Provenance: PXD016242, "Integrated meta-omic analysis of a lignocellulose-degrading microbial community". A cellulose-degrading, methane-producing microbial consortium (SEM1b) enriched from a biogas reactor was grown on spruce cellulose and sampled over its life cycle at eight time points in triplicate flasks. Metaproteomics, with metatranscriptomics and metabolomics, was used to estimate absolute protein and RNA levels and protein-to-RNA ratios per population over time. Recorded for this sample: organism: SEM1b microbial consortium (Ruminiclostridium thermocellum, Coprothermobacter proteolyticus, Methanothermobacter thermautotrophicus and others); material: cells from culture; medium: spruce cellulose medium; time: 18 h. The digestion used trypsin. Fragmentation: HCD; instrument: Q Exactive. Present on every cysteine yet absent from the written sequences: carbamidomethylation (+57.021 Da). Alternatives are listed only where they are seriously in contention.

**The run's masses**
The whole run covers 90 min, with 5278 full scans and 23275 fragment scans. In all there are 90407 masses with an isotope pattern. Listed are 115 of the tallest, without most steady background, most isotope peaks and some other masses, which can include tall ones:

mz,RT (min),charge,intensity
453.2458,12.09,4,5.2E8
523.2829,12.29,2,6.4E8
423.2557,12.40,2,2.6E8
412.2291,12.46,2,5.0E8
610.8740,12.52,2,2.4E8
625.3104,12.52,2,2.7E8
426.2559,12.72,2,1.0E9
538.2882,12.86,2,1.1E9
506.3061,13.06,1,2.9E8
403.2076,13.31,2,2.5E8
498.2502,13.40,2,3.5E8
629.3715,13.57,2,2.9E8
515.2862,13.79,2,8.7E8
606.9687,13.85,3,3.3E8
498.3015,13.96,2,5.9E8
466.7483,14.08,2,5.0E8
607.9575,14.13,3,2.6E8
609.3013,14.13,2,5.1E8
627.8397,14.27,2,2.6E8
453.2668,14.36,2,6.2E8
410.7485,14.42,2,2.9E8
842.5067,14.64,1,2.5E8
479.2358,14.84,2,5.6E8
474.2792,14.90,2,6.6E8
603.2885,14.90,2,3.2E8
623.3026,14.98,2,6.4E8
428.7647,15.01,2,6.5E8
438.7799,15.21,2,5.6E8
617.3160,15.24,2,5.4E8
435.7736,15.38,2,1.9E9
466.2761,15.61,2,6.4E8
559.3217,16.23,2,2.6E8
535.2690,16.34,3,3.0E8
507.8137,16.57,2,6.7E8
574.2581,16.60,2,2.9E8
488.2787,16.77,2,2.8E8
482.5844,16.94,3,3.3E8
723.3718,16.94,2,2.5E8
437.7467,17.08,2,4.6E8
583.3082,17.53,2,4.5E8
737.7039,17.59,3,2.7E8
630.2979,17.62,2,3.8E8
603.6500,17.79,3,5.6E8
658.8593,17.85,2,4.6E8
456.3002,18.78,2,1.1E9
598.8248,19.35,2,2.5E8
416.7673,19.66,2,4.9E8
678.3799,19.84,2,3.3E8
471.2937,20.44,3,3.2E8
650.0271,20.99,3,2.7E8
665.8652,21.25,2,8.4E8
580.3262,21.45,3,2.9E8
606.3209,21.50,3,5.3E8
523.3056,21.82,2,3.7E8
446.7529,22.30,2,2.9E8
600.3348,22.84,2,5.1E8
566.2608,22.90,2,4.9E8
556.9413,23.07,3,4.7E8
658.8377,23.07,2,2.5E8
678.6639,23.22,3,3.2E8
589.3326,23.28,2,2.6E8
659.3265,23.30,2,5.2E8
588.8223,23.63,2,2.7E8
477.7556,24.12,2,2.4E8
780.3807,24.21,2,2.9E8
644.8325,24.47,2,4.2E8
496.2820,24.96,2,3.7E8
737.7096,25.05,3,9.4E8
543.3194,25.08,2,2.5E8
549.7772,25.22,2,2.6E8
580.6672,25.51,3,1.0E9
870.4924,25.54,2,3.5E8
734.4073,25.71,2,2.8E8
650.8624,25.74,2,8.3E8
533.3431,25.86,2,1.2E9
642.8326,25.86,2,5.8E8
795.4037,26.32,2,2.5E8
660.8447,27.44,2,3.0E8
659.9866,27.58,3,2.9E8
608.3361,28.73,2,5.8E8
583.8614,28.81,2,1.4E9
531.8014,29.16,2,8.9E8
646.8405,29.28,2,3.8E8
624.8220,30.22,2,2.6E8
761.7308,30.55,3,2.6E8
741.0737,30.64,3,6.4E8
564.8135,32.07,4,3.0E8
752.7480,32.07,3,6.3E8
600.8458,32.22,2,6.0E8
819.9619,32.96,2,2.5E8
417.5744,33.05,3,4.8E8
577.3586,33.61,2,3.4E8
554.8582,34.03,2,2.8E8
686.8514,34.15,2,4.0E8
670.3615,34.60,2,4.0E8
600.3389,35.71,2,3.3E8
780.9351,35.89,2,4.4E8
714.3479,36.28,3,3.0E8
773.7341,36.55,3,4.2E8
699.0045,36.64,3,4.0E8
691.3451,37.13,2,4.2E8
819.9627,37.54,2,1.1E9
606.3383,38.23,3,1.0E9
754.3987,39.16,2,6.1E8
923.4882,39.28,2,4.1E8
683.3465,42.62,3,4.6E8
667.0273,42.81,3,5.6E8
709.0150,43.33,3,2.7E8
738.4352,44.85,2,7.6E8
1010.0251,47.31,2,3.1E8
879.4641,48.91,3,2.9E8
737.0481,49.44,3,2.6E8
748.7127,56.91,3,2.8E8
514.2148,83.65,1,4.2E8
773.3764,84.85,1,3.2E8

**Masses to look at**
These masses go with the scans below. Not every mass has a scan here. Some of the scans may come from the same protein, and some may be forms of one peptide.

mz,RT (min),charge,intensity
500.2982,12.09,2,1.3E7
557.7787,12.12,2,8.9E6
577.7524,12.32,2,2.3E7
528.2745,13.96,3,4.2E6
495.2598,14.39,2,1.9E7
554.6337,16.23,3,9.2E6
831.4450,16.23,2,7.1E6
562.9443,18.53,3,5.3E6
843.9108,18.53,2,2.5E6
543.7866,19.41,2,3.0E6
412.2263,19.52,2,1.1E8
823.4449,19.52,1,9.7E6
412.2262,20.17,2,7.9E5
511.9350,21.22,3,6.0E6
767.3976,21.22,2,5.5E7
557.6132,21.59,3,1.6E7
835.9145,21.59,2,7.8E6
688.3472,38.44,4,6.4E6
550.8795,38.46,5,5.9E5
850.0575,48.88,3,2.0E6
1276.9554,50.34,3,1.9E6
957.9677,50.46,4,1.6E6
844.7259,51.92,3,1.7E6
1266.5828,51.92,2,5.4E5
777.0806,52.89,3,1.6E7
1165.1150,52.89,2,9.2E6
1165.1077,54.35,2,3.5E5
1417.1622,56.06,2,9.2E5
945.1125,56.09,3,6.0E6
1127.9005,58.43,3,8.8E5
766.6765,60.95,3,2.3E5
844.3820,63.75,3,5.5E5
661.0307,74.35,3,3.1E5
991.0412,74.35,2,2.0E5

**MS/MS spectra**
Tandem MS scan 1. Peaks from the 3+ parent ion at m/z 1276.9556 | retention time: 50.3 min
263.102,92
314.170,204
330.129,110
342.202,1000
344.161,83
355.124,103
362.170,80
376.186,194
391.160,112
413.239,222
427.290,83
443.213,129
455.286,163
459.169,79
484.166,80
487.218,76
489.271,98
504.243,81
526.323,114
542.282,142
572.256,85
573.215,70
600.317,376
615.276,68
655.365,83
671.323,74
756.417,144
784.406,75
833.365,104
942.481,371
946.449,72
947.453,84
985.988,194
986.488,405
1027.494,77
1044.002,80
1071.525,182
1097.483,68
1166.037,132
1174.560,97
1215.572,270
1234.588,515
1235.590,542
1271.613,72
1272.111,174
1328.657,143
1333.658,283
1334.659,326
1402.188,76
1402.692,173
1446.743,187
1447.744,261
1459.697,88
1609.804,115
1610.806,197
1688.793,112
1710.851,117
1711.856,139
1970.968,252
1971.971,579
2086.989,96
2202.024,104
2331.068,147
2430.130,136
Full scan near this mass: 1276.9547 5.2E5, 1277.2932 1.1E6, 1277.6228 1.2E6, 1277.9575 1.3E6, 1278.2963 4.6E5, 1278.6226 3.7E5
Possible peptides: no peptide assigned

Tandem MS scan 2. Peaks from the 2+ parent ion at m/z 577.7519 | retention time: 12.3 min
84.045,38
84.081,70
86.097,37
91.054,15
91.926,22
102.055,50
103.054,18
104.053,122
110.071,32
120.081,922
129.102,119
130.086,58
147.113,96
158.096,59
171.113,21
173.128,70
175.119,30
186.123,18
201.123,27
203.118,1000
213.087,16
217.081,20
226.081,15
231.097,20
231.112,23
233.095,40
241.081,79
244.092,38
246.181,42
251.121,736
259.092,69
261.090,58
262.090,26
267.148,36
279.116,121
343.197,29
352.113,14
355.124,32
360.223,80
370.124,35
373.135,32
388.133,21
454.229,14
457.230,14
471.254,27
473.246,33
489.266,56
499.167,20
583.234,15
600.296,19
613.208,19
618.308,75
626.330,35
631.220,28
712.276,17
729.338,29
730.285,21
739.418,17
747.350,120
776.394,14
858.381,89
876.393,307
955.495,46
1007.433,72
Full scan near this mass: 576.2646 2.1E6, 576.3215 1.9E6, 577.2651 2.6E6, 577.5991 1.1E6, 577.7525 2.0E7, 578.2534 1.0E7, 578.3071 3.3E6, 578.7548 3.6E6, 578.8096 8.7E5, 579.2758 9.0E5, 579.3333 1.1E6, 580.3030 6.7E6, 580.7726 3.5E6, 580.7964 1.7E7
Possible peptides: {"FMEEEENVK": 0.90}
Assignments: 120.081 = imm F, 251.121 = a2+, 876.393 = y7+, 104.053 = imm M, 279.116 = b2+, 747.350 = y6+, 129.102 = y1-H2O+, 147.113 = y1+, 858.381 = y7-H2O+, 360.223 = y3+, 241.081 = int. EE-H2O, 618.308 = y5+, 1007.433 = y8+, 84.081 = imm K-NH3, 259.092 = int. EE, 130.086 = y1-NH3+, 261.090 = int. ME, 489.266 = y4+, 102.055 = imm E, 246.181 = y2+, 233.095 = int. ME-CO, 84.045 = imm E-H2O, 244.092 = int. EN, 370.124 = int. EEE-H2O, 373.135 = int. EEN, 355.124 = int. EEN-H2O, 343.197 = y3-NH3+, 729.338 = y6-H2O+, 471.254 = y4-H2O+, 388.133 = int. EEE, 231.097 = int. EE-CO, 600.296 = y5-H2O+, 226.081 = int. EN-H2O

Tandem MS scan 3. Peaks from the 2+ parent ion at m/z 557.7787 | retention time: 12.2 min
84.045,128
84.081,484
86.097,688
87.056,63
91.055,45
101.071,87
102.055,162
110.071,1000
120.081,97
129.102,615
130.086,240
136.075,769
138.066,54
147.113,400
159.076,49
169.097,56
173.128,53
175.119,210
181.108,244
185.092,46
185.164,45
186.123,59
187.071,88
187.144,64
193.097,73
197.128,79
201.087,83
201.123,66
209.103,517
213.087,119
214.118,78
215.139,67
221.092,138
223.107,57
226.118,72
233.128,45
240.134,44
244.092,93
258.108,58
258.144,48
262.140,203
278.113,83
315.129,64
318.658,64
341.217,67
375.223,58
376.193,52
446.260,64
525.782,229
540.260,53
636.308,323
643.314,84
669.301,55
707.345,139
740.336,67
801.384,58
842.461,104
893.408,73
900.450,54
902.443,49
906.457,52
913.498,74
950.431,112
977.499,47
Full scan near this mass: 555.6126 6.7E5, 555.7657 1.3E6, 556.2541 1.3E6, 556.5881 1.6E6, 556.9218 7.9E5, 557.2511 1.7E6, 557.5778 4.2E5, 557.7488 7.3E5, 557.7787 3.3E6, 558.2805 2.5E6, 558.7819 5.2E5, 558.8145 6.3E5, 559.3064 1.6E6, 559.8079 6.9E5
Possible peptides: {"HAAM(ox)LEALDK": 0.90}
Assignments: 110.071 = imm H, 86.097 = imm L/I, 129.102 = y1-H2O+, 209.103 = b2+, 84.081 = imm K-NH3, 147.113 = y1+, 181.108 = a2+, 130.086 = y1-NH3+, 525.782 = p-CH4SO++, 262.140 = y2+, 102.055 = imm E, 84.045 = imm E-H2O, 950.431 = b9-H2O+, 842.461 = y8-CH4SO+, 913.498 = y9-CH4SO+, 740.336 = b7+, 446.260 = y4+, 375.223 = y3+, 669.301 = b6+, 540.260 = b5+, 906.457 = y8+, 977.499 = y9+

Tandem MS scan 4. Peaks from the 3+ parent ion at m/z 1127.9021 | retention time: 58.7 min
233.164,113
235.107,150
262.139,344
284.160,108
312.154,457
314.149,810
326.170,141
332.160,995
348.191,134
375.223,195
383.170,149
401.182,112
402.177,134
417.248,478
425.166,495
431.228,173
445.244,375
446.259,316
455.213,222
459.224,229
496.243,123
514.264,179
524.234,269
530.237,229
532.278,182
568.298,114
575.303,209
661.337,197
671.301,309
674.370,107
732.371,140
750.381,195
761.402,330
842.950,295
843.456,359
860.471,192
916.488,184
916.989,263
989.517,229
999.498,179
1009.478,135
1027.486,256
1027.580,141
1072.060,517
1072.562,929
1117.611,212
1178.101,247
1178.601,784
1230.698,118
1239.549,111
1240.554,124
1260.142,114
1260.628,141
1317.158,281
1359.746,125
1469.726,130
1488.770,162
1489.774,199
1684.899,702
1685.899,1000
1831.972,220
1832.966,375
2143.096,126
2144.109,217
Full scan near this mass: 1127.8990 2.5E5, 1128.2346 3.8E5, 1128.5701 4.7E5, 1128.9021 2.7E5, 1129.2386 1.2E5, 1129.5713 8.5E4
Possible peptides: {"PSFISFAGGYPDPDVFPVEELKEVSVEALDK": 0.99}
Assignments: 1685.899 = y15+ iso1, 332.160 = b3+, 1072.562 = y19++ iso1, 314.149 = b3-H2O+, 1684.899 = y15+, 1072.060 = y19++, 425.166 = int. PDPD, 417.248 = a4+, 312.154 = int. PDV, 445.244 = b4+, 1832.966 = y16+ iso1, 843.456 = y15++ iso1, 262.139 = y2+, 761.402 = y7+, 446.259 = y4+, 671.301 = int. PDPDVF, 842.950 = y15++, 524.234 = int. PDPDV, 916.989 = y16++ iso1, 1027.486 = b10+, 1178.101 = y21++, 989.517 = y9+, 459.224 = int. PDVF, 455.213 = int. PVEE, 1831.972 = y16+, 2144.109 = y19+ iso1, 1117.611 = y10+, 575.303 = y5+, 1489.774 = y13+ iso1, 661.337 = b6-H2O+, 375.223 = y3+, 750.381 = b7+, 860.471 = y8+, 916.488 = y16++, 532.278 = b5+, 999.498 = a10+, 514.264 = b5-H2O+, 1488.770 = y13+, 235.107 = int. SF, 326.170 = int. PVE, 732.371 = b7-H2O+, 1009.478 = b10-H2O+, 348.191 = int. SFI, 2143.096 = y19+, 1359.746 = y12+, 1230.698 = y11+, 568.298 = int. PVEEL, 674.370 = y6+

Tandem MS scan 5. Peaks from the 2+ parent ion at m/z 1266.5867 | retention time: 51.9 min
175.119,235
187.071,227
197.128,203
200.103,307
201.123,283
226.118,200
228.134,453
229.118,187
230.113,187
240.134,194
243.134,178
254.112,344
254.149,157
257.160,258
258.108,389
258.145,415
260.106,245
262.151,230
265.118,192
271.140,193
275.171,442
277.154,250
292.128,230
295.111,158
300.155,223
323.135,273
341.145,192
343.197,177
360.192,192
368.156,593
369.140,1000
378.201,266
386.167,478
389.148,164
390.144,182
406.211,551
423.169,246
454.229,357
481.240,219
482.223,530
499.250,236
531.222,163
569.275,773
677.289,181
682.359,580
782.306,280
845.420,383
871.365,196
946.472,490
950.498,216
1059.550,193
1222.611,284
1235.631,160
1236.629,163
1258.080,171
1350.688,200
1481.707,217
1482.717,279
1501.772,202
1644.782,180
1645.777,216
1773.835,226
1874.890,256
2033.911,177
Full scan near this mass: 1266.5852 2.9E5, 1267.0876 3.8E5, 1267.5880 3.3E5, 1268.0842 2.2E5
Possible peptides: {"QAADLCTGAYMQYITYLYMQK": 0.99}
Assignments: 369.140 = b4-NH3+, 569.275 = y4+, 368.156 = b4-H2O+, 682.359 = y5+, 406.211 = y3+, 482.223 = b5-NH3+, 946.472 = y7+, 386.167 = b4+, 275.171 = y2+, 258.145 = y2-NH3+, 258.108 = int. AAD, 845.420 = y6+, 254.112 = b3-NH3+, 200.103 = b2+, 1222.611 = y9+, 201.123 = int. DL-CO, 1482.717 = y11+ iso1, 378.201 = int. YIT, 257.160 = y2-H2O+, 277.154 = int. YI, 423.169 = int. YMQ, 260.106 = int. MQ, 499.250 = b5+, 292.128 = int. QY, 187.071 = int. AD, 300.155 = int. ADL, 481.240 = b5-H2O+, 1481.707 = y11+, 1645.777 = y12+ iso1, 871.365 = b9-NH3+, 271.140 = b3+, 1059.550 = y8+, 360.192 = int. YIT-H2O, 265.118 = int. TY, 229.118 = int. DL, 230.113 = int. TGA, 390.144 = int. CTGA, 1644.782 = y12+, 2033.911 = y16+, 1258.080 = p-NH3++, 389.148 = int. DLC, 295.111 = int. YM

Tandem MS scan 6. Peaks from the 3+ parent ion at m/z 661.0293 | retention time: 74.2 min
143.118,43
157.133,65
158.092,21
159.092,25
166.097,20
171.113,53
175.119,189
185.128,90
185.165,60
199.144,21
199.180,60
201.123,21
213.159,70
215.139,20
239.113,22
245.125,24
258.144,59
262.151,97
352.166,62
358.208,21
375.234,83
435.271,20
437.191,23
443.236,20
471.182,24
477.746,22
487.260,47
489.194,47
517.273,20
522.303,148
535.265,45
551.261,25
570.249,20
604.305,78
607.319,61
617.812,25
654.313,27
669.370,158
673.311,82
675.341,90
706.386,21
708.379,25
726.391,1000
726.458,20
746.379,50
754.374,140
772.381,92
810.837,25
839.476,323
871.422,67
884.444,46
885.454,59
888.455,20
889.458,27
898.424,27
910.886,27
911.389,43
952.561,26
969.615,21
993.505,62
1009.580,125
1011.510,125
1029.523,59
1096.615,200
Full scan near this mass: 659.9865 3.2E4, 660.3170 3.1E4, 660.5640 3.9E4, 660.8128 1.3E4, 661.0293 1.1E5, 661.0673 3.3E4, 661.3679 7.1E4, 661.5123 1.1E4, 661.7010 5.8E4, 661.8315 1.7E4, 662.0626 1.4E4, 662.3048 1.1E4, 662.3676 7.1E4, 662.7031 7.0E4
Possible peptides: {"LATGGTGDVLSGLIGFFLSR": 0.99}
Assignments: 726.391 = y6+, 839.476 = y7+, 1096.615 = y10+, 175.119 = y1+, 669.370 = y5+, 522.303 = y4+, 754.374 = b9-H2O+, 1011.510 = b12-H2O+, 1009.580 = y9+, 262.151 = y2+, 772.381 = b9+, 185.128 = b2+, 375.234 = y3+, 673.311 = b8+, 213.159 = int. VL, 157.133 = a2+, 352.166 = int. GFF, 185.165 = int. VL-CO, 1029.523 = b12+, 258.144 = int. LSG, 171.113 = int. GL, 143.118 = int. GL-CO, 952.561 = y8+, 708.379 = y6-H2O+, 245.125 = y2-NH3+, 158.092 = y1-NH3+, 201.123 = int. LS, 358.208 = y3-NH3+

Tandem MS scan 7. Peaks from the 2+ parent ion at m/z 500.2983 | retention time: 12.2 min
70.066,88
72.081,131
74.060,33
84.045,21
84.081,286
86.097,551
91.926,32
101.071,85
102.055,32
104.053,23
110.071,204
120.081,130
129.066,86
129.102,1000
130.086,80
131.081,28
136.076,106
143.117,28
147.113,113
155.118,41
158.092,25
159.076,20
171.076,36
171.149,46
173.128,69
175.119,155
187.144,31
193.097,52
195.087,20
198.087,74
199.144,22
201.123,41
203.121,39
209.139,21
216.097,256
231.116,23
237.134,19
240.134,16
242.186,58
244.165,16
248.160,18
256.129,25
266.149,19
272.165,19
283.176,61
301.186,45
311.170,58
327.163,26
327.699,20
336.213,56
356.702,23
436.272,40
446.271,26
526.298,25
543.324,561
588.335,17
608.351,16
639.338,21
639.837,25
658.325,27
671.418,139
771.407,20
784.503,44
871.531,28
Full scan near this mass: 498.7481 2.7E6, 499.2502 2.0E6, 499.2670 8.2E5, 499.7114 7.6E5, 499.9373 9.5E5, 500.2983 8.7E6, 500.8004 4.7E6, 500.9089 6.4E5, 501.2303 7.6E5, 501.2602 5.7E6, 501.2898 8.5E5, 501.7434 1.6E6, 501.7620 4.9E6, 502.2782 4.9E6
Possible peptides: {"GASLKPSAIR": 0.99}
Assignments: 543.324 = y5+, 86.097 = imm L/I, 84.081 = imm K-NH3, 216.097 = b3+, 175.119 = y1+, 671.418 = y6+, 70.066 = imm P, 129.066 = b2+, 101.071 = a2+, 198.087 = b3-H2O+, 173.128 = int. SL-CO, 242.186 = int. LK, 311.170 = b4-H2O+, 336.213 = y6++, 784.503 = y7+, 201.123 = int. SL, 436.272 = y8++, 131.081 = int. AS-CO, 871.531 = y8+, 446.271 = y4+, 158.092 = y1-NH3+, 256.129 = int. PSA, 526.298 = y5-NH3+, 356.702 = b8++, 159.076 = int. AS, 327.699 = y6-NH3++, 272.165 = y5++

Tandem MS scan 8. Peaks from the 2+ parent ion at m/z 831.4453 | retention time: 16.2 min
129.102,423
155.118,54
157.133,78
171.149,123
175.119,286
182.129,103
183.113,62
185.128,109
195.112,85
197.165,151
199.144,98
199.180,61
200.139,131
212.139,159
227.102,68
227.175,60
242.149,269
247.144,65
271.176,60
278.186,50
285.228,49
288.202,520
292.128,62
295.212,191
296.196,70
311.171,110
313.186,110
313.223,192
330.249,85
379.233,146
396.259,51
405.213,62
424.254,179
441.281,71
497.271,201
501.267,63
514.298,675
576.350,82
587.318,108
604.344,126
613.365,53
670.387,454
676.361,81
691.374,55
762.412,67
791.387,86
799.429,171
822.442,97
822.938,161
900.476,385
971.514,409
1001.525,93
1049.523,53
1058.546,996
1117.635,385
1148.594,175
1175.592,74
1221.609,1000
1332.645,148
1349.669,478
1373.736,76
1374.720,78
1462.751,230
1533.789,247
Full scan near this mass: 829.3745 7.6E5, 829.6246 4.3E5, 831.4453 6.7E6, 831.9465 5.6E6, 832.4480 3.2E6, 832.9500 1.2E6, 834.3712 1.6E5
Possible peptides: {"KALQYSATEGVPELR": 0.99}
Assignments: 1221.609 = y11+, 1058.546 = y10+, 514.298 = y4+, 288.202 = y2+, 1349.669 = y12+, 670.387 = y6+, 971.514 = y9+, 900.476 = y8+, 175.119 = y1+, 242.149 = int. LQ, 1533.789 = y14+, 1462.751 = y13+, 497.271 = y4-NH3+, 313.223 = b3+, 295.212 = b3-H2O+, 424.254 = b4-NH3+, 1148.594 = b11+, 799.429 = y7+, 822.938 = p-NH3++, 1332.645 = y12-NH3+, 200.139 = b2+, 604.344 = b5+, 313.186 = int. ALQ, 185.128 = int. AL, 587.318 = b5-NH3+, 182.129 = b2-H2O+, 822.442 = p-H2O++, 576.350 = a5+, 157.133 = int. AL-CO, 441.281 = b4+, 296.196 = b3-NH3+, 227.102 = int. PE, 762.412 = b7+, 405.213 = int. LQY, 292.128 = int. QY, 183.113 = b2-NH3+, 271.176 = y2-NH3+, 691.374 = b6+, 613.365 = y5+, 1049.523 = b10+, 285.228 = a3+

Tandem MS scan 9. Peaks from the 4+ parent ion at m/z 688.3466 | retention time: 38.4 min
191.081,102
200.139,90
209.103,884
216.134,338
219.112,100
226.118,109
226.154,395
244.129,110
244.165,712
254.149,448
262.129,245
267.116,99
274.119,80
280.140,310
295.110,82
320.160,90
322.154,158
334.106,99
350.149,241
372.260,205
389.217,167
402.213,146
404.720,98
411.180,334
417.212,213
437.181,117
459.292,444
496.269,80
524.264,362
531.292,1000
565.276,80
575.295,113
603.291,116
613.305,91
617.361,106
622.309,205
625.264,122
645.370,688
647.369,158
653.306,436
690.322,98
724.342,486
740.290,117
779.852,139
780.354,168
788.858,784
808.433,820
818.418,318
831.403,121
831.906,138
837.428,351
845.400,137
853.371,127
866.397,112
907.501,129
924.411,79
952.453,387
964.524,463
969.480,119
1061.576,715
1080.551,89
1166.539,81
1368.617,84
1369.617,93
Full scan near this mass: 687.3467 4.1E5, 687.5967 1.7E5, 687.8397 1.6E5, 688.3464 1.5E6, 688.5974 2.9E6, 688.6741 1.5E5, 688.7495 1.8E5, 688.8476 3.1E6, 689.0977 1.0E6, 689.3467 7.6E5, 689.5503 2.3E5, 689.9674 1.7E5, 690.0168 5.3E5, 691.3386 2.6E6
Possible peptides: {"HAAMLEALDKYMSDIPGVYWSKPK": 0.99}
Assignments: 531.292 = y9++, 209.103 = b2+, 808.433 = y6+, 788.858 = b14++, 1061.576 = y9+, 244.165 = y2+, 645.370 = y5+, 724.342 = b7+, 964.524 = y8+, 254.149 = int. PGV, 459.292 = y4+, 653.306 = b6+, 226.154 = y2-H2O+, 952.453 = b9+, 524.264 = b5+, 837.428 = b8+, 216.134 = int. SK, 411.180 = b4+, 280.140 = b3+, 262.129 = b3-H2O+, 350.149 = int. YW, 417.212 = int. PGVY, 622.309 = b11++, 372.260 = y3+, 780.354 = b14-H2O++ iso1, 322.154 = int. YW-CO, 402.213 = int. WSK, 779.852 = b14-H2O++, 845.400 = b15++, 907.501 = y7+, 437.181 = int. YWS, 603.291 = int. PGVYW, 244.129 = int. DK, 334.106 = int. MSD, 267.116 = int. YM-CO, 404.720 = y6++, 690.322 = int. PGVYWS, 613.305 = b11-H2O++, 320.160 = int. GVY, 1080.551 = b10+, 295.110 = int. YM, 274.119 = int. WS, 496.269 = a5+, 565.276 = int. YWSK

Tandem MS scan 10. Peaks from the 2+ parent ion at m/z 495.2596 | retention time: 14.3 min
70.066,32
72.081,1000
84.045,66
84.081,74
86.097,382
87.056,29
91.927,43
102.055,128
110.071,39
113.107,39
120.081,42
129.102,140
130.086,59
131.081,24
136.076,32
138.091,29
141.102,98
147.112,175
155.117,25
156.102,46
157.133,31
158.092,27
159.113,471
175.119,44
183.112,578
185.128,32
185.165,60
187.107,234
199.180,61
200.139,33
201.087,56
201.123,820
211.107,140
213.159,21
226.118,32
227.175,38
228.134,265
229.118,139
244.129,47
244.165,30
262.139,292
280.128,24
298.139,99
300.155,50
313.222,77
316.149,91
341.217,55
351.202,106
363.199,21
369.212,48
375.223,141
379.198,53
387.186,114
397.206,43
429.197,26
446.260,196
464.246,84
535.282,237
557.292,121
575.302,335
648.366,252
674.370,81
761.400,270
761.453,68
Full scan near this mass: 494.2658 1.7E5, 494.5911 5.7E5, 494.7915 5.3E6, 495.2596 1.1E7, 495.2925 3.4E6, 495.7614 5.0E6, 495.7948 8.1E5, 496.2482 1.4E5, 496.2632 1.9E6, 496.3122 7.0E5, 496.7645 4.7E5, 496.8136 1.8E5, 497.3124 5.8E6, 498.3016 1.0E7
Relative to scan 4, this peptide measures about 2392.18 Da lighter. The peaks in common include scan 4's y2+, y3+, y4+, y5+, y6+ and y7+.
Possible peptides: {"EVSVEALDK": 0.99}
Assignments: 72.081 = imm V, 201.123 = a2+, 159.113 = int. VS-CO, 86.097 = imm L/I, 575.302 = y5+, 262.139 = y2+, 761.400 = y7+, 187.107 = int. VS, 446.260 = y4+, 147.112 = y1+, 375.223 = y3+, 211.107 = b2-H2O+, 129.102 = y1-H2O+, 229.118 = b2+, 102.055 = a1+, 557.292 = y5-H2O+, 387.186 = int. SVEA, 298.139 = b3-H2O+, 316.149 = b3+, 674.370 = y6+, 84.081 = imm K-NH3, 84.045 = imm E-H2O, 130.086 = y1-NH3+, 201.087 = int. EA, 300.155 = int. VEA, 244.129 = y2-H2O+, 397.206 = b4-H2O+, 185.128 = int. AL, 157.133 = int. AL-CO, 429.197 = int. EALD
Looks chimeric with: AGVILATTSR (2+), giving 175.119 = y1+, 228.134 = b3+, 341.217 = b4+, 363.199 = y3+, 464.246 = y4+, 535.282 = y5+, 648.366 = y6+, 761.453 = y7+

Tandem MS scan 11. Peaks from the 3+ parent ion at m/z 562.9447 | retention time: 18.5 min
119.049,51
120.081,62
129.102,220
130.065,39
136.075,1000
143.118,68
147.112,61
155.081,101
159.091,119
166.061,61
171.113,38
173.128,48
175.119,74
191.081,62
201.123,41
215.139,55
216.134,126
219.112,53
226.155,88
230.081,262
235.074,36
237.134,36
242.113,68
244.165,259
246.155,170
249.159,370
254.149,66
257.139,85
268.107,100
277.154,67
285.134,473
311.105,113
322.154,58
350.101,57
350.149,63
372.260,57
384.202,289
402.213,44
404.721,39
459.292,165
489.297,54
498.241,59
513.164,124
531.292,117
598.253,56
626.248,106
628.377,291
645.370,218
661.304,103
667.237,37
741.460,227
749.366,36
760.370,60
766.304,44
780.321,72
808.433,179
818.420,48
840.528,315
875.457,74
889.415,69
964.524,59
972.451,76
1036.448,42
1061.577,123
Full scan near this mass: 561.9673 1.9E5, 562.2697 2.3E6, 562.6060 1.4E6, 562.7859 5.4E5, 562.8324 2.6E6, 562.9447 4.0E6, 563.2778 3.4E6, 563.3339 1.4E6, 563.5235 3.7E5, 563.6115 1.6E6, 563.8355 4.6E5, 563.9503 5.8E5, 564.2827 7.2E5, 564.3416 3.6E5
Compared with scan 9, the neutral mass is about 1063.55 Da lighter. Shared peaks include scan 9's y3+, y4+, y5+, y6+, y6++, y8+, y9+ and y9++.
Possible peptides: {"YM(ox)SDIPGVYWSKPK": 0.99}
Assignments: 136.075 = imm Y, 384.202 = int. WSK-H2O, 244.165 = y2+, 129.102 = y1-H2O+, 645.370 = y5+, 808.433 = y6+, 459.292 = y4+, 513.164 = b4+, 1061.577 = y9+, 159.091 = imm W, 531.292 = y9++, 311.105 = b2+, 626.248 = b5+, 226.155 = y2-H2O+, 780.321 = b7+, 254.149 = int. PGV, 147.112 = y1+, 964.524 = y8+, 350.101 = int. M(ox)SD, 372.260 = y3+, 598.253 = a5+, 402.213 = int. WSK, 404.721 = y6++
Looks chimeric with: YIATSIM(ox)EVYHDAR (3+), giving 175.119 = y1+, 246.155 = y2+, 277.154 = b2+, 498.241 = y4+, 661.304 = y5+, 760.370 = y6+, 889.415 = y7+, 1036.448 = y8+

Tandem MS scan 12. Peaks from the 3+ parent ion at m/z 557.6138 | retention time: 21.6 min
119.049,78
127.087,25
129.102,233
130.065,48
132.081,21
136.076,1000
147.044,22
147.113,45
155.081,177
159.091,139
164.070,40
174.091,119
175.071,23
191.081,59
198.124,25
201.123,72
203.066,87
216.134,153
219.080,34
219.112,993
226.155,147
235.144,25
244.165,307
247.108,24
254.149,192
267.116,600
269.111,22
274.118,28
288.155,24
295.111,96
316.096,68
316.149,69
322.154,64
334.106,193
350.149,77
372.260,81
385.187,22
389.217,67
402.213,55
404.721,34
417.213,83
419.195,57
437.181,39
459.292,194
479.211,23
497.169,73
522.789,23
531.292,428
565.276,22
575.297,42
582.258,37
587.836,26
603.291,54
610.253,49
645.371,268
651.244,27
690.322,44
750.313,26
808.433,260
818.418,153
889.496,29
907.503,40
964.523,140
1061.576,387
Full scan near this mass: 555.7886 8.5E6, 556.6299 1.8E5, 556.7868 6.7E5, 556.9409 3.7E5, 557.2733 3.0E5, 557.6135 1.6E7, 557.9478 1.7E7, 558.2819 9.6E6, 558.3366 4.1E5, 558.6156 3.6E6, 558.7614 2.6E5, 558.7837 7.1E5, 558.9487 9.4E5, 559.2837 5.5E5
Relative to scan 11, the neutral mass is about 15.99 Da lighter. Shared peaks include scan 11's y3+, y4+, y5+, y6+, y6++, y8+, y9+ and y9++. Moved by the same mass: scan 11's b2+ to 295.111, b4+ to 497.169, b5+ to 610.253.
Possible peptides: {"YMSDIPGVYWSKPK": 0.99}
Assignments: 136.076 = imm Y, 267.116 = a2+, 531.292 = y9++, 1061.576 = y9+, 244.165 = y2+, 645.371 = y5+, 808.433 = y6+, 129.102 = y1-H2O+, 459.292 = y4+, 334.106 = int. MSD, 254.149 = int. PGV, 155.081 = int. PG, 216.134 = int. SK, 226.155 = y2-H2O+, 964.523 = y8+, 159.091 = imm W, 295.111 = b2+, 203.066 = int. SD, 417.213 = int. PGVY, 372.260 = y3+, 350.149 = int. YW, 497.169 = b4+, 316.149 = int. SDI, 316.096 = int. MSD-H2O, 322.154 = int. YW-CO, 402.213 = int. WSK, 603.291 = int. PGVYW, 610.253 = b5+, 147.113 = y1+, 690.322 = int. PGVYWS, 907.503 = y7+, 437.181 = int. YWS, 582.258 = a5+, 219.080 = int. MS, 404.721 = y6++, 889.496 = y7-H2O+, 274.118 = int. WS, 587.836 = y10++, 127.087 = int. PG-CO, 198.124 = int. SK-H2O, 175.071 = int. SD-CO, 565.276 = int. YWSK

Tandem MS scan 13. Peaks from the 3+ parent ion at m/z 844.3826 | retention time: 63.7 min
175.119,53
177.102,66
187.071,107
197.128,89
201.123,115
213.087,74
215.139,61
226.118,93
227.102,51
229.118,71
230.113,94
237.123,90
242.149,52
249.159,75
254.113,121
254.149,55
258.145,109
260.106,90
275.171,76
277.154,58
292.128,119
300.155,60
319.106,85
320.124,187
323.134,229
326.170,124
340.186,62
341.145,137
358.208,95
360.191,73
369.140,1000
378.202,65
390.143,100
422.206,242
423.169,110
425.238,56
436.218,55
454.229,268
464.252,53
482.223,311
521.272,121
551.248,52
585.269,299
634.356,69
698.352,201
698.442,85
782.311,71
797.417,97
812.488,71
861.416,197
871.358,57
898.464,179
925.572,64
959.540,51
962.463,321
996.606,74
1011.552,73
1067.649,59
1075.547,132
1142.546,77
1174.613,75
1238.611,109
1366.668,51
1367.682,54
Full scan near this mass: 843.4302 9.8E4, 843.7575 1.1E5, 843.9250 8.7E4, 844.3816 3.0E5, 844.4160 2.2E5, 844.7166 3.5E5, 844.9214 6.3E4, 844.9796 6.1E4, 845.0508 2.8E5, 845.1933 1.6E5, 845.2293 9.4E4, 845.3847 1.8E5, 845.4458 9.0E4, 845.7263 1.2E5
Possible peptides: {"(pyro)-QAADLCTGAYMQYITYLYM(ox)QK": 0.99}
Assignments: 369.140 = b4+, 962.463 = y7+, 482.223 = b5+, 585.269 = y4+, 454.229 = a5+, 422.206 = y3+, 698.352 = y5+, 861.416 = y6+, 898.464 = y7-CH4SO+, 341.145 = a4+, 1075.547 = y8+, 521.272 = y4-CH4SO+, 254.113 = b3+, 292.128 = int. QY, 201.123 = int. DL-CO, 423.169 = int. YMQ, 258.145 = y2-NH3+, 1238.611 = y9+, 187.071 = int. AD, 390.143 = int. CTGA, 797.417 = y6-CH4SO+, 358.208 = y3-CH4SO+, 230.113 = int. TGA, 226.118 = a3+, 260.106 = int. MQ, 197.128 = int. IT-H2O, 319.106 = int. CTG, 275.171 = y2+, 1174.613 = y9-CH4SO+, 249.159 = int. YI-CO, 1011.552 = y8-CH4SO+, 360.191 = int. YIT-H2O, 229.118 = int. DL, 782.311 = b8-H2O+, 634.356 = y5-CH4SO+, 378.202 = int. YIT, 215.139 = int. IT, 300.155 = int. ADL, 277.154 = int. YI, 871.358 = b9+, 1367.682 = y10+ iso1, 1366.668 = y10+
Looks chimeric with: QILM(ox)TLQTMASLVETSGVDGM(ox)AAAINPELLVK (4+), giving 242.149 = b2+, 698.442 = y6+, 812.488 = y7+, 925.572 = y8+, 996.606 = y9+, 1067.649 = y10+

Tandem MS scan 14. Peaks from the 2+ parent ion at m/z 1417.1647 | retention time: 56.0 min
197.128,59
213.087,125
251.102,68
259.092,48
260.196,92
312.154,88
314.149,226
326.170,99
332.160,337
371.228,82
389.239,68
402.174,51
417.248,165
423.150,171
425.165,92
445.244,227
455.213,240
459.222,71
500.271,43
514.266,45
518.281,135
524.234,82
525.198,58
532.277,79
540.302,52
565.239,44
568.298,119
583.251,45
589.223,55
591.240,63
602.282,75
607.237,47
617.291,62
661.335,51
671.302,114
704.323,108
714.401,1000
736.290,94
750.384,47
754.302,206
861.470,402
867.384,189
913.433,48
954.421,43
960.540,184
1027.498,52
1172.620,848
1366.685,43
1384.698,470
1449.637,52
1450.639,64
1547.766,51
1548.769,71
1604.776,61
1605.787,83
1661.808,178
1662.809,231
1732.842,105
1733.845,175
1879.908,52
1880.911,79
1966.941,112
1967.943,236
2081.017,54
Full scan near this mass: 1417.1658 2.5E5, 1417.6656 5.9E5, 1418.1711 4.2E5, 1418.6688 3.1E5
Possible peptides: {"YSGDPSFISFAGGYPDPDVFPVEELK": 0.99}
Assignments: 714.401 = y6+, 1172.620 = y10+, 1384.698 = y12+, 861.470 = y7+, 332.160 = int. PSF, 455.213 = int. PVEE, 1967.943 = y18+ iso1, 1662.809 = y15+ iso1, 445.244 = int. PSFI, 314.149 = int. PSF-H2O, 754.302 = b7+, 867.384 = b8+, 960.540 = y8+, 1661.808 = y15+, 1733.845 = y16+ iso1, 423.150 = b4+, 518.281 = y4+, 213.087 = int. DP, 568.298 = int. PVEEL, 671.302 = int. PDPDVF, 1966.941 = y18+, 1732.842 = y16+, 326.170 = int. PVE, 736.290 = b7-H2O+, 425.165 = int. PDPD, 260.196 = y2+, 312.154 = int. PDV, 1605.787 = y14+ iso1, 524.234 = int. PDPDV, 371.228 = y3-H2O+, 1880.911 = y17+ iso1, 532.277 = int. PSFIS, 459.222 = int. PDVF, 1548.769 = y13+ iso1, 389.239 = y3+, 251.102 = b2+, 1450.639 = b14+ iso1, 1604.776 = y14+, 197.128 = int. PV, 589.223 = b6-H2O+, 1449.637 = b14+, 1879.908 = y17+, 1547.766 = y13+, 259.092 = int. EE, 607.237 = b6+, 1366.685 = y12-H2O+, 500.271 = y4-H2O+, 954.421 = b9+

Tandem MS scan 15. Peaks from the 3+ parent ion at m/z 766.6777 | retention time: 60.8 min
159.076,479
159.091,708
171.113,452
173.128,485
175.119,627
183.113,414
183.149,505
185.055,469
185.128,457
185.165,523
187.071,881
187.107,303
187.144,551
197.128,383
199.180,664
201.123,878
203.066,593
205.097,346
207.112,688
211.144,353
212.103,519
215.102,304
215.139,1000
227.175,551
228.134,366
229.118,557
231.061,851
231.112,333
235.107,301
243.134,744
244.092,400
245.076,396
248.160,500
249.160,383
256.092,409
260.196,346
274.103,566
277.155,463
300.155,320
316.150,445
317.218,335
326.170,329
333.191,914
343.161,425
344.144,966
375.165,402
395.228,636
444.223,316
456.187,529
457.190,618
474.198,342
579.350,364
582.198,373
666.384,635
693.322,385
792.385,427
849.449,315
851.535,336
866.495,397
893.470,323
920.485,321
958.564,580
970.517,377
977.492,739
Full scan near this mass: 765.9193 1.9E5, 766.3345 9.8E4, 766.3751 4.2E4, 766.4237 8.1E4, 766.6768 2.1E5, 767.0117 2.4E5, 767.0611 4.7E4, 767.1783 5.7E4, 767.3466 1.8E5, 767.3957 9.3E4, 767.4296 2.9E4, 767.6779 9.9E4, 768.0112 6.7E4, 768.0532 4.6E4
Possible peptides: no reliable match

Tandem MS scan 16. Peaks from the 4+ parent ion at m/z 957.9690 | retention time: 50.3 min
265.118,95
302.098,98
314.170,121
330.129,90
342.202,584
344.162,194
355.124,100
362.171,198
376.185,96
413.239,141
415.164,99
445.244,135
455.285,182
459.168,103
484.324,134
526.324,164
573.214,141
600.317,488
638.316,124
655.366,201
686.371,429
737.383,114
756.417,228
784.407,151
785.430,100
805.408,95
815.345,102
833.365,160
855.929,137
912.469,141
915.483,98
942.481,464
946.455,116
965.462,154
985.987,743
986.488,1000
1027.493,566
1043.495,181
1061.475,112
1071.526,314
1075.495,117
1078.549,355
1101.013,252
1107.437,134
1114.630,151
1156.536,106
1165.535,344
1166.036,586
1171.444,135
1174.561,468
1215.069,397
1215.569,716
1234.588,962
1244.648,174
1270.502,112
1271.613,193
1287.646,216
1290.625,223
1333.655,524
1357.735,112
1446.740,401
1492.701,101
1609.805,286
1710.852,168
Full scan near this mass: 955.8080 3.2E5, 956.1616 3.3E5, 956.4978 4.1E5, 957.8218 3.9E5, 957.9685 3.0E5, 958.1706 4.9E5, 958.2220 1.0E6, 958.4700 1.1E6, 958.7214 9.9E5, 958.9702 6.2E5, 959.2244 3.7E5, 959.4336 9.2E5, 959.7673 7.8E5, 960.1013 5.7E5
Possible peptides: unknown

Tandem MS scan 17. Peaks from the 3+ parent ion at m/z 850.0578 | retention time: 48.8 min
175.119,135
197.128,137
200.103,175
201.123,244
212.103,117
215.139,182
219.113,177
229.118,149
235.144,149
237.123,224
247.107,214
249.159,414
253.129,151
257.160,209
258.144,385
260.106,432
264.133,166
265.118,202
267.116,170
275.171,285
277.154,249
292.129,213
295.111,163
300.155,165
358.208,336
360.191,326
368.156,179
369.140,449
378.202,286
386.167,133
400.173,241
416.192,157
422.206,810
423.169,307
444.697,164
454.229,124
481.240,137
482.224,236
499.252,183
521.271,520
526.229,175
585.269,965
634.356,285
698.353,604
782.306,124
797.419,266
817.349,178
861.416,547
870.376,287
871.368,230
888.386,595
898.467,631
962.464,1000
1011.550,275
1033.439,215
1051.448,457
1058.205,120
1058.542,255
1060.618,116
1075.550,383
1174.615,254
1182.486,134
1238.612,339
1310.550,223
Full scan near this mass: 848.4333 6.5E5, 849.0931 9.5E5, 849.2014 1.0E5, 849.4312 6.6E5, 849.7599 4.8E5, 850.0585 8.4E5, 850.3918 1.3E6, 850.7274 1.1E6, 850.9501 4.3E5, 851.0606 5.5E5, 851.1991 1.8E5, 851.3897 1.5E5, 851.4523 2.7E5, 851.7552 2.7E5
Relative to scan 5, this peptide measures about 15.99 Da heavier. Shared peaks include that scan's b2+, b4+, b5+ and y2+. Moved by the same mass: that scan's y3+ to 422.206, y4+ to 585.269, y5+ to 698.353, y6+ to 861.416, y7+ to 962.464.
Possible peptides: {"QAADLCTGAYMQYITYLYM(ox)QK": 0.99}
Assignments: 962.464 = y7+, 585.269 = y4+, 422.206 = y3+, 898.467 = y7-CH4SO+, 698.353 = y5+, 888.386 = b9+, 861.416 = y6+, 521.271 = y4-CH4SO+, 1051.448 = b10+, 369.140 = b4-NH3+, 260.106 = int. MQ, 249.159 = int. YI-CO, 258.144 = y2-NH3+, 1075.550 = y8+, 1238.612 = y9+, 358.208 = y3-CH4SO+, 360.191 = int. YIT-H2O, 423.169 = int. YMQ, 870.376 = b9-H2O+, 378.202 = int. YIT, 634.356 = y5-CH4SO+, 275.171 = y2+, 1011.550 = y8-CH4SO+, 797.419 = y6-CH4SO+, 1174.615 = y9-CH4SO+, 277.154 = int. YI, 201.123 = int. DL-CO, 482.224 = b5-NH3+, 871.368 = b9-NH3+, 237.123 = int. TY-CO, 1310.550 = b12+, 1033.439 = b10-H2O+, 247.107 = int. TY-H2O, 292.129 = int. QY, 257.160 = y2-H2O+, 265.118 = int. TY, 499.252 = b5+, 215.139 = int. IT, 368.156 = b4-H2O+, 817.349 = b8+, 200.103 = b2+, 267.116 = int. YM-CO, 264.133 = int. QY-CO, 300.155 = int. ADL, 295.111 = int. YM, 253.129 = b3-H2O+, 229.118 = int. DL, 197.128 = int. IT-H2O, 481.240 = b5-H2O+, 1182.486 = b11+, 386.167 = b4+

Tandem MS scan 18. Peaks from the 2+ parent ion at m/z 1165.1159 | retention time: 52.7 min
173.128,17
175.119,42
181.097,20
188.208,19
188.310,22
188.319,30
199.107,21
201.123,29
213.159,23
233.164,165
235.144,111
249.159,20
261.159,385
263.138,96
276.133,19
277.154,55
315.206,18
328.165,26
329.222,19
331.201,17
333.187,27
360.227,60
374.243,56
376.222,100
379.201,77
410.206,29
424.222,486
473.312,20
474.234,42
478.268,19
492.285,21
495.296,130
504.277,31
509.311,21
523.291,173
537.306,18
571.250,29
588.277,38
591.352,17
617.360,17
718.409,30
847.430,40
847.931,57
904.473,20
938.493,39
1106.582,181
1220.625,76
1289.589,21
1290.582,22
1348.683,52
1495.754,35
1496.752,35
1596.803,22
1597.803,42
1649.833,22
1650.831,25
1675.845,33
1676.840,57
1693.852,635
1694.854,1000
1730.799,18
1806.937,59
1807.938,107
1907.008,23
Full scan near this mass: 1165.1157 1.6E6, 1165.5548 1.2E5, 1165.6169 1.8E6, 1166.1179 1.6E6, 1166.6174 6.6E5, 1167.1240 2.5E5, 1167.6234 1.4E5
Possible peptides: {"FLYVIPTFQNPAGYTLSLER": 0.99}
Assignments: 1694.854 = b15-H2O+, 1693.852 = y15+, 424.222 = b3+, 261.159 = b2+, 1106.582 = y10+, 523.291 = b4+, 233.164 = a2+, 495.296 = a4+, 235.144 = int. YV-CO, 1807.938 = b16-H2O+, 376.222 = int. LYV, 263.138 = int. YV, 1220.625 = y11+, 1806.937 = y16+, 1676.840 = y15-NH3+, 847.931 = y15++ iso1, 277.154 = int. LY, 1348.683 = y12+, 1597.803 = y14+ iso1, 175.119 = y1+, 474.234 = int. PTFQ, 847.430 = y15++, 938.493 = y8+, 588.277 = int. PTFQN, 1495.754 = y13+, 1496.752 = y13+ iso1, 1675.845 = y15-H2O+, 504.277 = y4+, 718.409 = y6+, 201.123 = int. LS, 213.159 = int. VI, 1596.803 = y14+, 199.107 = int. PT, 249.159 = int. LY-CO, 181.097 = int. PT-H2O, 276.133 = int. FQ, 617.360 = y5+, 173.128 = int. LS-CO

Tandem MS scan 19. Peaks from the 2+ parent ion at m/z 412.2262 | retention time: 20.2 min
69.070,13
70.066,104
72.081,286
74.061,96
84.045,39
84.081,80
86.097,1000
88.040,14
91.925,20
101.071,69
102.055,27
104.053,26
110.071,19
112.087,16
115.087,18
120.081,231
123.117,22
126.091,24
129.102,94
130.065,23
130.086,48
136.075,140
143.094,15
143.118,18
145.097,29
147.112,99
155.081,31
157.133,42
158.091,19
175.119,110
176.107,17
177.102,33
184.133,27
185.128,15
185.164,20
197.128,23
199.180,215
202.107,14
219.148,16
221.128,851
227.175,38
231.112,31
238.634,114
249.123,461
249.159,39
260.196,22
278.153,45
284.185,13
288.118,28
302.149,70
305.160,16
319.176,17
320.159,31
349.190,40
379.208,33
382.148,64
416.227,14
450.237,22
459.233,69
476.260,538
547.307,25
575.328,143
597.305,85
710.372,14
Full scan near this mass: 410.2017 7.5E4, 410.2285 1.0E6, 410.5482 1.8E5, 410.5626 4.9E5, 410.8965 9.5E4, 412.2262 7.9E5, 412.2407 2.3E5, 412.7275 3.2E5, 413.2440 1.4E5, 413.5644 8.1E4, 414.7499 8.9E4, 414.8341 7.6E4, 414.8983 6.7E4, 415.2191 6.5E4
Possible peptides: {"TFVPGFR": 0.70, "FTVPGFR": 0.25}
Assignments under the best match: 221.128 = a2+, 476.260 = y4+, 249.123 = b2+, 72.081 = imm V, 120.081 = imm F, 575.328 = y5+, 238.634 = y4++, 175.119 = y1+, 70.066 = imm P, 74.061 = a1+, 302.149 = int. PGF, 459.233 = y4-NH3+, 379.208 = y3+, 155.081 = int. PG, 231.112 = b2-H2O+, 197.128 = int. VP, 158.091 = y1-NH3+, 305.160 = y2-NH3+, 112.087 = imm R-NH3

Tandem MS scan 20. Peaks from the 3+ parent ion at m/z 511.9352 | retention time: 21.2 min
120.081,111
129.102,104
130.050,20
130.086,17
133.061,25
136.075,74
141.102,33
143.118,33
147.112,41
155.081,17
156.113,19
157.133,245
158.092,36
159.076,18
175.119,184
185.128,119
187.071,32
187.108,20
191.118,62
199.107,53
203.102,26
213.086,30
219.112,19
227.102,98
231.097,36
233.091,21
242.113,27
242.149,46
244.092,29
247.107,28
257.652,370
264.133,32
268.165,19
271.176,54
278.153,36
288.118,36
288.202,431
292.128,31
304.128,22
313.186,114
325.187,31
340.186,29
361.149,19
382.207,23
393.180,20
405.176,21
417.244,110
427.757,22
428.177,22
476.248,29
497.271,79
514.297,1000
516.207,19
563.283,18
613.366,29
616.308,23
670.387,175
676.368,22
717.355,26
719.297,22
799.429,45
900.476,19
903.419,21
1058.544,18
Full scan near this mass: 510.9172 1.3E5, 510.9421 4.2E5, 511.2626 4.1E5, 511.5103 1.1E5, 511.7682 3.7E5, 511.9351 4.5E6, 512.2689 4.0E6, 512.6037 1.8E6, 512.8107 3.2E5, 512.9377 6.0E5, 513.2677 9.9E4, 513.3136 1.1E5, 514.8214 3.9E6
Compared with scan 8, this peptide measures about 128.09 Da lighter. Recurring here: that scan's y1+, y2+, y4+, y5+, y6+, y7+, y8+ and y10+. Shifted by that mass: that scan's b3+ to 185.128 (b2+ here), b4+ to 313.186 (b3+ here), b5+ to 476.248 (b4+ here), b6+ to 563.283 (b5+ here).
Possible peptides: {"ALQYSATEGVPELR": 0.99}
Assignments: 514.297 = y4+, 288.202 = y2+, 257.652 = y4++, 157.133 = a2+, 175.119 = y1+, 670.387 = y6+, 185.128 = b2+, 313.186 = b3+, 417.244 = y3+, 227.102 = int. PE, 497.271 = y4-NH3+, 136.075 = imm Y, 271.176 = y2-NH3+, 199.107 = int. PE-CO, 242.149 = int. LQ, 799.429 = y7+, 231.097 = int. TE, 158.092 = y1-NH3+, 288.118 = int. TEG, 264.133 = int. QY-CO, 187.071 = int. EG, 292.128 = int. QY, 213.086 = int. TE-H2O, 340.186 = int. PEL, 476.248 = b4+, 613.366 = y5+, 203.102 = int. TE-CO, 717.355 = b7-H2O+, 616.308 = b6-H2O+, 903.419 = b9-H2O+, 900.476 = y8+, 1058.544 = y10+, 159.076 = int. SA, 563.283 = b5+

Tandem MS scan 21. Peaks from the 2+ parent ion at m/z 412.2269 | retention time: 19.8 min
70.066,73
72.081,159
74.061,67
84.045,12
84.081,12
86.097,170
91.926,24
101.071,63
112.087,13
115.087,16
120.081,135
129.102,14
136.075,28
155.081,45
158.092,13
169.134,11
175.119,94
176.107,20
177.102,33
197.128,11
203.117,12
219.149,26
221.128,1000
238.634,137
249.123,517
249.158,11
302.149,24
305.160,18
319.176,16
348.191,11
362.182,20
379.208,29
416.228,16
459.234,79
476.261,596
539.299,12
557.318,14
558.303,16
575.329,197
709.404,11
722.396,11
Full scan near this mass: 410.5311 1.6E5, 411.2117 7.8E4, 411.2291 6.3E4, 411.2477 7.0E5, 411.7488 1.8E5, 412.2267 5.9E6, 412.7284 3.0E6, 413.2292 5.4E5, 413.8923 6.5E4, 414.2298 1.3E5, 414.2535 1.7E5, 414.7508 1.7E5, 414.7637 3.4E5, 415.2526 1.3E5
Possible peptides: {"TFVPGFR": 0.98}
Assignments: 221.128 = a2+, 476.261 = y4+, 249.123 = b2+, 575.329 = y5+, 72.081 = imm V, 238.634 = y4++, 120.081 = imm F, 175.119 = y1+, 459.234 = y4-NH3+, 70.066 = imm P, 74.061 = a1+, 155.081 = int. PG, 379.208 = y3+, 302.149 = int. PGF, 362.182 = y3-NH3+, 305.160 = y2-NH3+, 558.303 = y5-NH3+, 112.087 = imm R-NH3, 158.092 = y1-NH3+, 197.128 = int. VP, 169.134 = int. VP-CO, 722.396 = y6+, 348.191 = b3+

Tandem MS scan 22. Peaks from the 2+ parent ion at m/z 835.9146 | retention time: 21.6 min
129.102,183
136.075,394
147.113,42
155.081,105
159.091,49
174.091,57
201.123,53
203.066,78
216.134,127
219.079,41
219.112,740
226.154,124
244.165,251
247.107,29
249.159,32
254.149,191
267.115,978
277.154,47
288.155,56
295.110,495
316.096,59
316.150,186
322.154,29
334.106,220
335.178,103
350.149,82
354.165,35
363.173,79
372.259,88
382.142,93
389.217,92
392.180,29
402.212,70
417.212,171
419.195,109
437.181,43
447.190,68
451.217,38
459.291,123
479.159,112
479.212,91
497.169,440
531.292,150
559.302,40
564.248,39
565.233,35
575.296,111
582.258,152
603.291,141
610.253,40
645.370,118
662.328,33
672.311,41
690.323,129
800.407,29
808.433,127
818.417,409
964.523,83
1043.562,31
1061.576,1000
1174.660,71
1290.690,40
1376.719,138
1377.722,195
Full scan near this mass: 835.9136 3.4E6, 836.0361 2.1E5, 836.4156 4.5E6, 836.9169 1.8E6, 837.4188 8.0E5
Same neutral mass as scan 12, at another charge and at about the same time. Shared peaks include scan 12's y2+, y3+, y4+, y5+, y6+, y8+, y9+ and y9++.
Possible peptides: {"YMSDIPGVYWSKPK": 0.99}
Assignments: 1061.576 = y9+, 267.115 = a2+, 295.110 = b2+, 497.169 = b4+, 136.075 = imm Y, 244.165 = y2+, 334.106 = int. MSD, 1377.722 = y12+ iso1, 254.149 = int. PGV, 316.150 = int. SDI, 129.102 = y1-H2O+, 417.212 = int. PGVY, 582.258 = a5+, 531.292 = y9++, 603.291 = int. PGVYW, 1376.719 = y12+, 690.323 = int. PGVYWS, 216.134 = int. SK, 808.433 = y6+, 226.154 = y2-H2O+, 459.291 = y4+, 645.370 = y5+, 479.159 = b4-H2O+, 155.081 = int. PG, 382.142 = b3+, 372.259 = y3+, 964.523 = y8+, 350.149 = int. YW, 203.066 = int. SD, 1174.660 = y10+, 402.212 = int. WSK, 447.190 = int. MSDI, 316.096 = int. MSD-H2O, 159.091 = imm W, 437.181 = int. YWS, 147.113 = y1+, 219.079 = int. MS, 610.253 = b5+, 1043.562 = y9-H2O+, 322.154 = int. YW-CO

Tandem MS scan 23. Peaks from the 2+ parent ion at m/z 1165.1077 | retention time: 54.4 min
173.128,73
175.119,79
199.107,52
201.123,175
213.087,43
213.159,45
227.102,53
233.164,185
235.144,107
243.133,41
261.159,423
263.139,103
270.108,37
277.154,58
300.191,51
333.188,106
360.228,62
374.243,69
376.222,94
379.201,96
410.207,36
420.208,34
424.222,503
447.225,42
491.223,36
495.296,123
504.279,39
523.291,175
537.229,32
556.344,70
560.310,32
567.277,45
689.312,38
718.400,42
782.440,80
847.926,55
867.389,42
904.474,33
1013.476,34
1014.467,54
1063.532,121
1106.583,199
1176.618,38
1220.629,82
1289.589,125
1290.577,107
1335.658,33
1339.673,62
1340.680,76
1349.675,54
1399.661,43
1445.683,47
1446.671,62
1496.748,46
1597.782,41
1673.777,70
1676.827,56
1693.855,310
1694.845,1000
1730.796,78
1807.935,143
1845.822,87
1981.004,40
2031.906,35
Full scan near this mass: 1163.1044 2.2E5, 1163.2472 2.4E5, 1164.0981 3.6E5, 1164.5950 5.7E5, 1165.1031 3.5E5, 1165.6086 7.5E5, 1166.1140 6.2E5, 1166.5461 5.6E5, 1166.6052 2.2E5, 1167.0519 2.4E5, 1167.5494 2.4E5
The same precursor as scan 18, but 2 min later. Recurring here: scan 18's b2+, b3+, b4+, y1+, y4+, y10+, y11+ and y15+.
Possible peptides: {"FLYVIPTFQNPAGYTLSLER": 0.90}
Assignments: 1694.845 = b15-H2O+, 424.222 = b3+, 261.159 = b2+, 1693.855 = y15+, 1106.583 = y10+, 233.164 = a2+, 201.123 = int. LS, 523.291 = b4+, 1807.935 = b16-H2O+, 495.296 = a4+, 235.144 = int. YV-CO, 263.139 = int. YV, 376.222 = int. LYV, 1220.629 = y11+, 175.119 = y1+, 173.128 = int. LS-CO, 277.154 = int. LY, 1676.827 = y15-NH3+, 199.107 = int. PT, 213.159 = int. VI, 243.133 = int. LE, 504.279 = y4+, 491.223 = int. TFQN

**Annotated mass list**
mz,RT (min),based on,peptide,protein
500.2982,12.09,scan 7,GASLKPSAIR,"Aminotransferase, class I (B5Y814)"
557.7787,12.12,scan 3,HAAM(ox)LEALDK,"Aminotransferase, class I (B5Y814)"
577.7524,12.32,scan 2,FMEEEENVK,"Aminotransferase, class I (B5Y814)"
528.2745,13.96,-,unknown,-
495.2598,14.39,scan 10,EVSVEALDK,"Aminotransferase, class I (B5Y814)"
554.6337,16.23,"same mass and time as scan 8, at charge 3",KALQYSATEGVPELR,"Aminotransferase, class I (B5Y814)"
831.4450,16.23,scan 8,KALQYSATEGVPELR,"Aminotransferase, class I (B5Y814)"
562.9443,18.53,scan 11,YM(ox)SDIPGVYWSKPK,"Aminotransferase, class I (B5Y814)"
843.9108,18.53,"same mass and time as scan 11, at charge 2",YM(ox)SDIPGVYWSKPK,"Aminotransferase, class I (B5Y814)"
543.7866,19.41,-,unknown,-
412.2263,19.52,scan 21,TFVPGFR,"Aminotransferase, class I (B5Y814)"
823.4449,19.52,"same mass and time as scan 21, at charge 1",TFVPGFR,"Aminotransferase, class I (B5Y814)"
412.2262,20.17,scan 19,TFVPGFR (uncertain),"Aminotransferase, class I (B5Y814), if the peptide is right"
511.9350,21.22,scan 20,ALQYSATEGVPELR,"Aminotransferase, class I (B5Y814)"
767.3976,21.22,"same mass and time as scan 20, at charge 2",ALQYSATEGVPELR,"Aminotransferase, class I (B5Y814)"
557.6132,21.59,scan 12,YMSDIPGVYWSKPK,"Aminotransferase, class I (B5Y814)"
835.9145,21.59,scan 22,YMSDIPGVYWSKPK,"Aminotransferase, class I (B5Y814)"
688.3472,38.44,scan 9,HAAMLEALDKYMSDIPGVYWSKPK,"Aminotransferase, class I (B5Y814)"
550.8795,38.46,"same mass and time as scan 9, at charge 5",HAAMLEALDKYMSDIPGVYWSKPK,"Aminotransferase, class I (B5Y814)"
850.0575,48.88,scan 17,QAADLCTGAYMQYITYLYM(ox)QK,"Aminotransferase, class I (B5Y814)"
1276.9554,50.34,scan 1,unknown,-
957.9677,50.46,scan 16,unknown,-
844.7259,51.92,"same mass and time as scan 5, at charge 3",QAADLCTGAYMQYITYLYMQK,"Aminotransferase, class I (B5Y814)"
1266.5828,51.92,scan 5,QAADLCTGAYMQYITYLYMQK,"Aminotransferase, class I (B5Y814)"
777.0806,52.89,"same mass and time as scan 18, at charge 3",FLYVIPTFQNPAGYTLSLER,"Aminotransferase, class I (B5Y814)"
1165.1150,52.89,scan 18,FLYVIPTFQNPAGYTLSLER,"Aminotransferase, class I (B5Y814)"
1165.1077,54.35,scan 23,FLYVIPTFQNPAGYTLSLER,"Aminotransferase, class I (B5Y814)"
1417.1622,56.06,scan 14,YSGDPSFISFAGGYPDPDVFPVEELK,"Aminotransferase, class I (B5Y814)"
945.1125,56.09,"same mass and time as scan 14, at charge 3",YSGDPSFISFAGGYPDPDVFPVEELK,"Aminotransferase, class I (B5Y814)"
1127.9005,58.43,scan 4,PSFISFAGGYPDPDVFPVEELKEVSVEALDK,"Aminotransferase, class I (B5Y814)"
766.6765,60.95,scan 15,unknown,-
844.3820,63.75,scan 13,(pyro)-QAADLCTGAYMQYITYLYM(ox)QK,"Aminotransferase, class I (B5Y814)"
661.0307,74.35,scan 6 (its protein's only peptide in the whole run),LATGGTGDVLSGLIGFFLSR,nnrE (rests on one peptide)
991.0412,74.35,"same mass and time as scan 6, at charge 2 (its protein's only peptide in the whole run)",LATGGTGDVLSGLIGFFLSR,nnrE (rests on one peptide)

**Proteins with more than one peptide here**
- Scans 2, 3, 4, 5, 7, 8, 9, 10, 11, 12, 13, 14, 17, 18, 20, 21, 22 and 23: 13 peptides of Aminotransferase, class I (COPRO5265_0556, B5Y814, Coprothermobacter proteolyticus). These scans cover residues 11-20, 25-59, 63-77, 83-91, 174-193, 245-251, 270-290 and 308-331 of its 406 residues. Scan 19 may belong here too.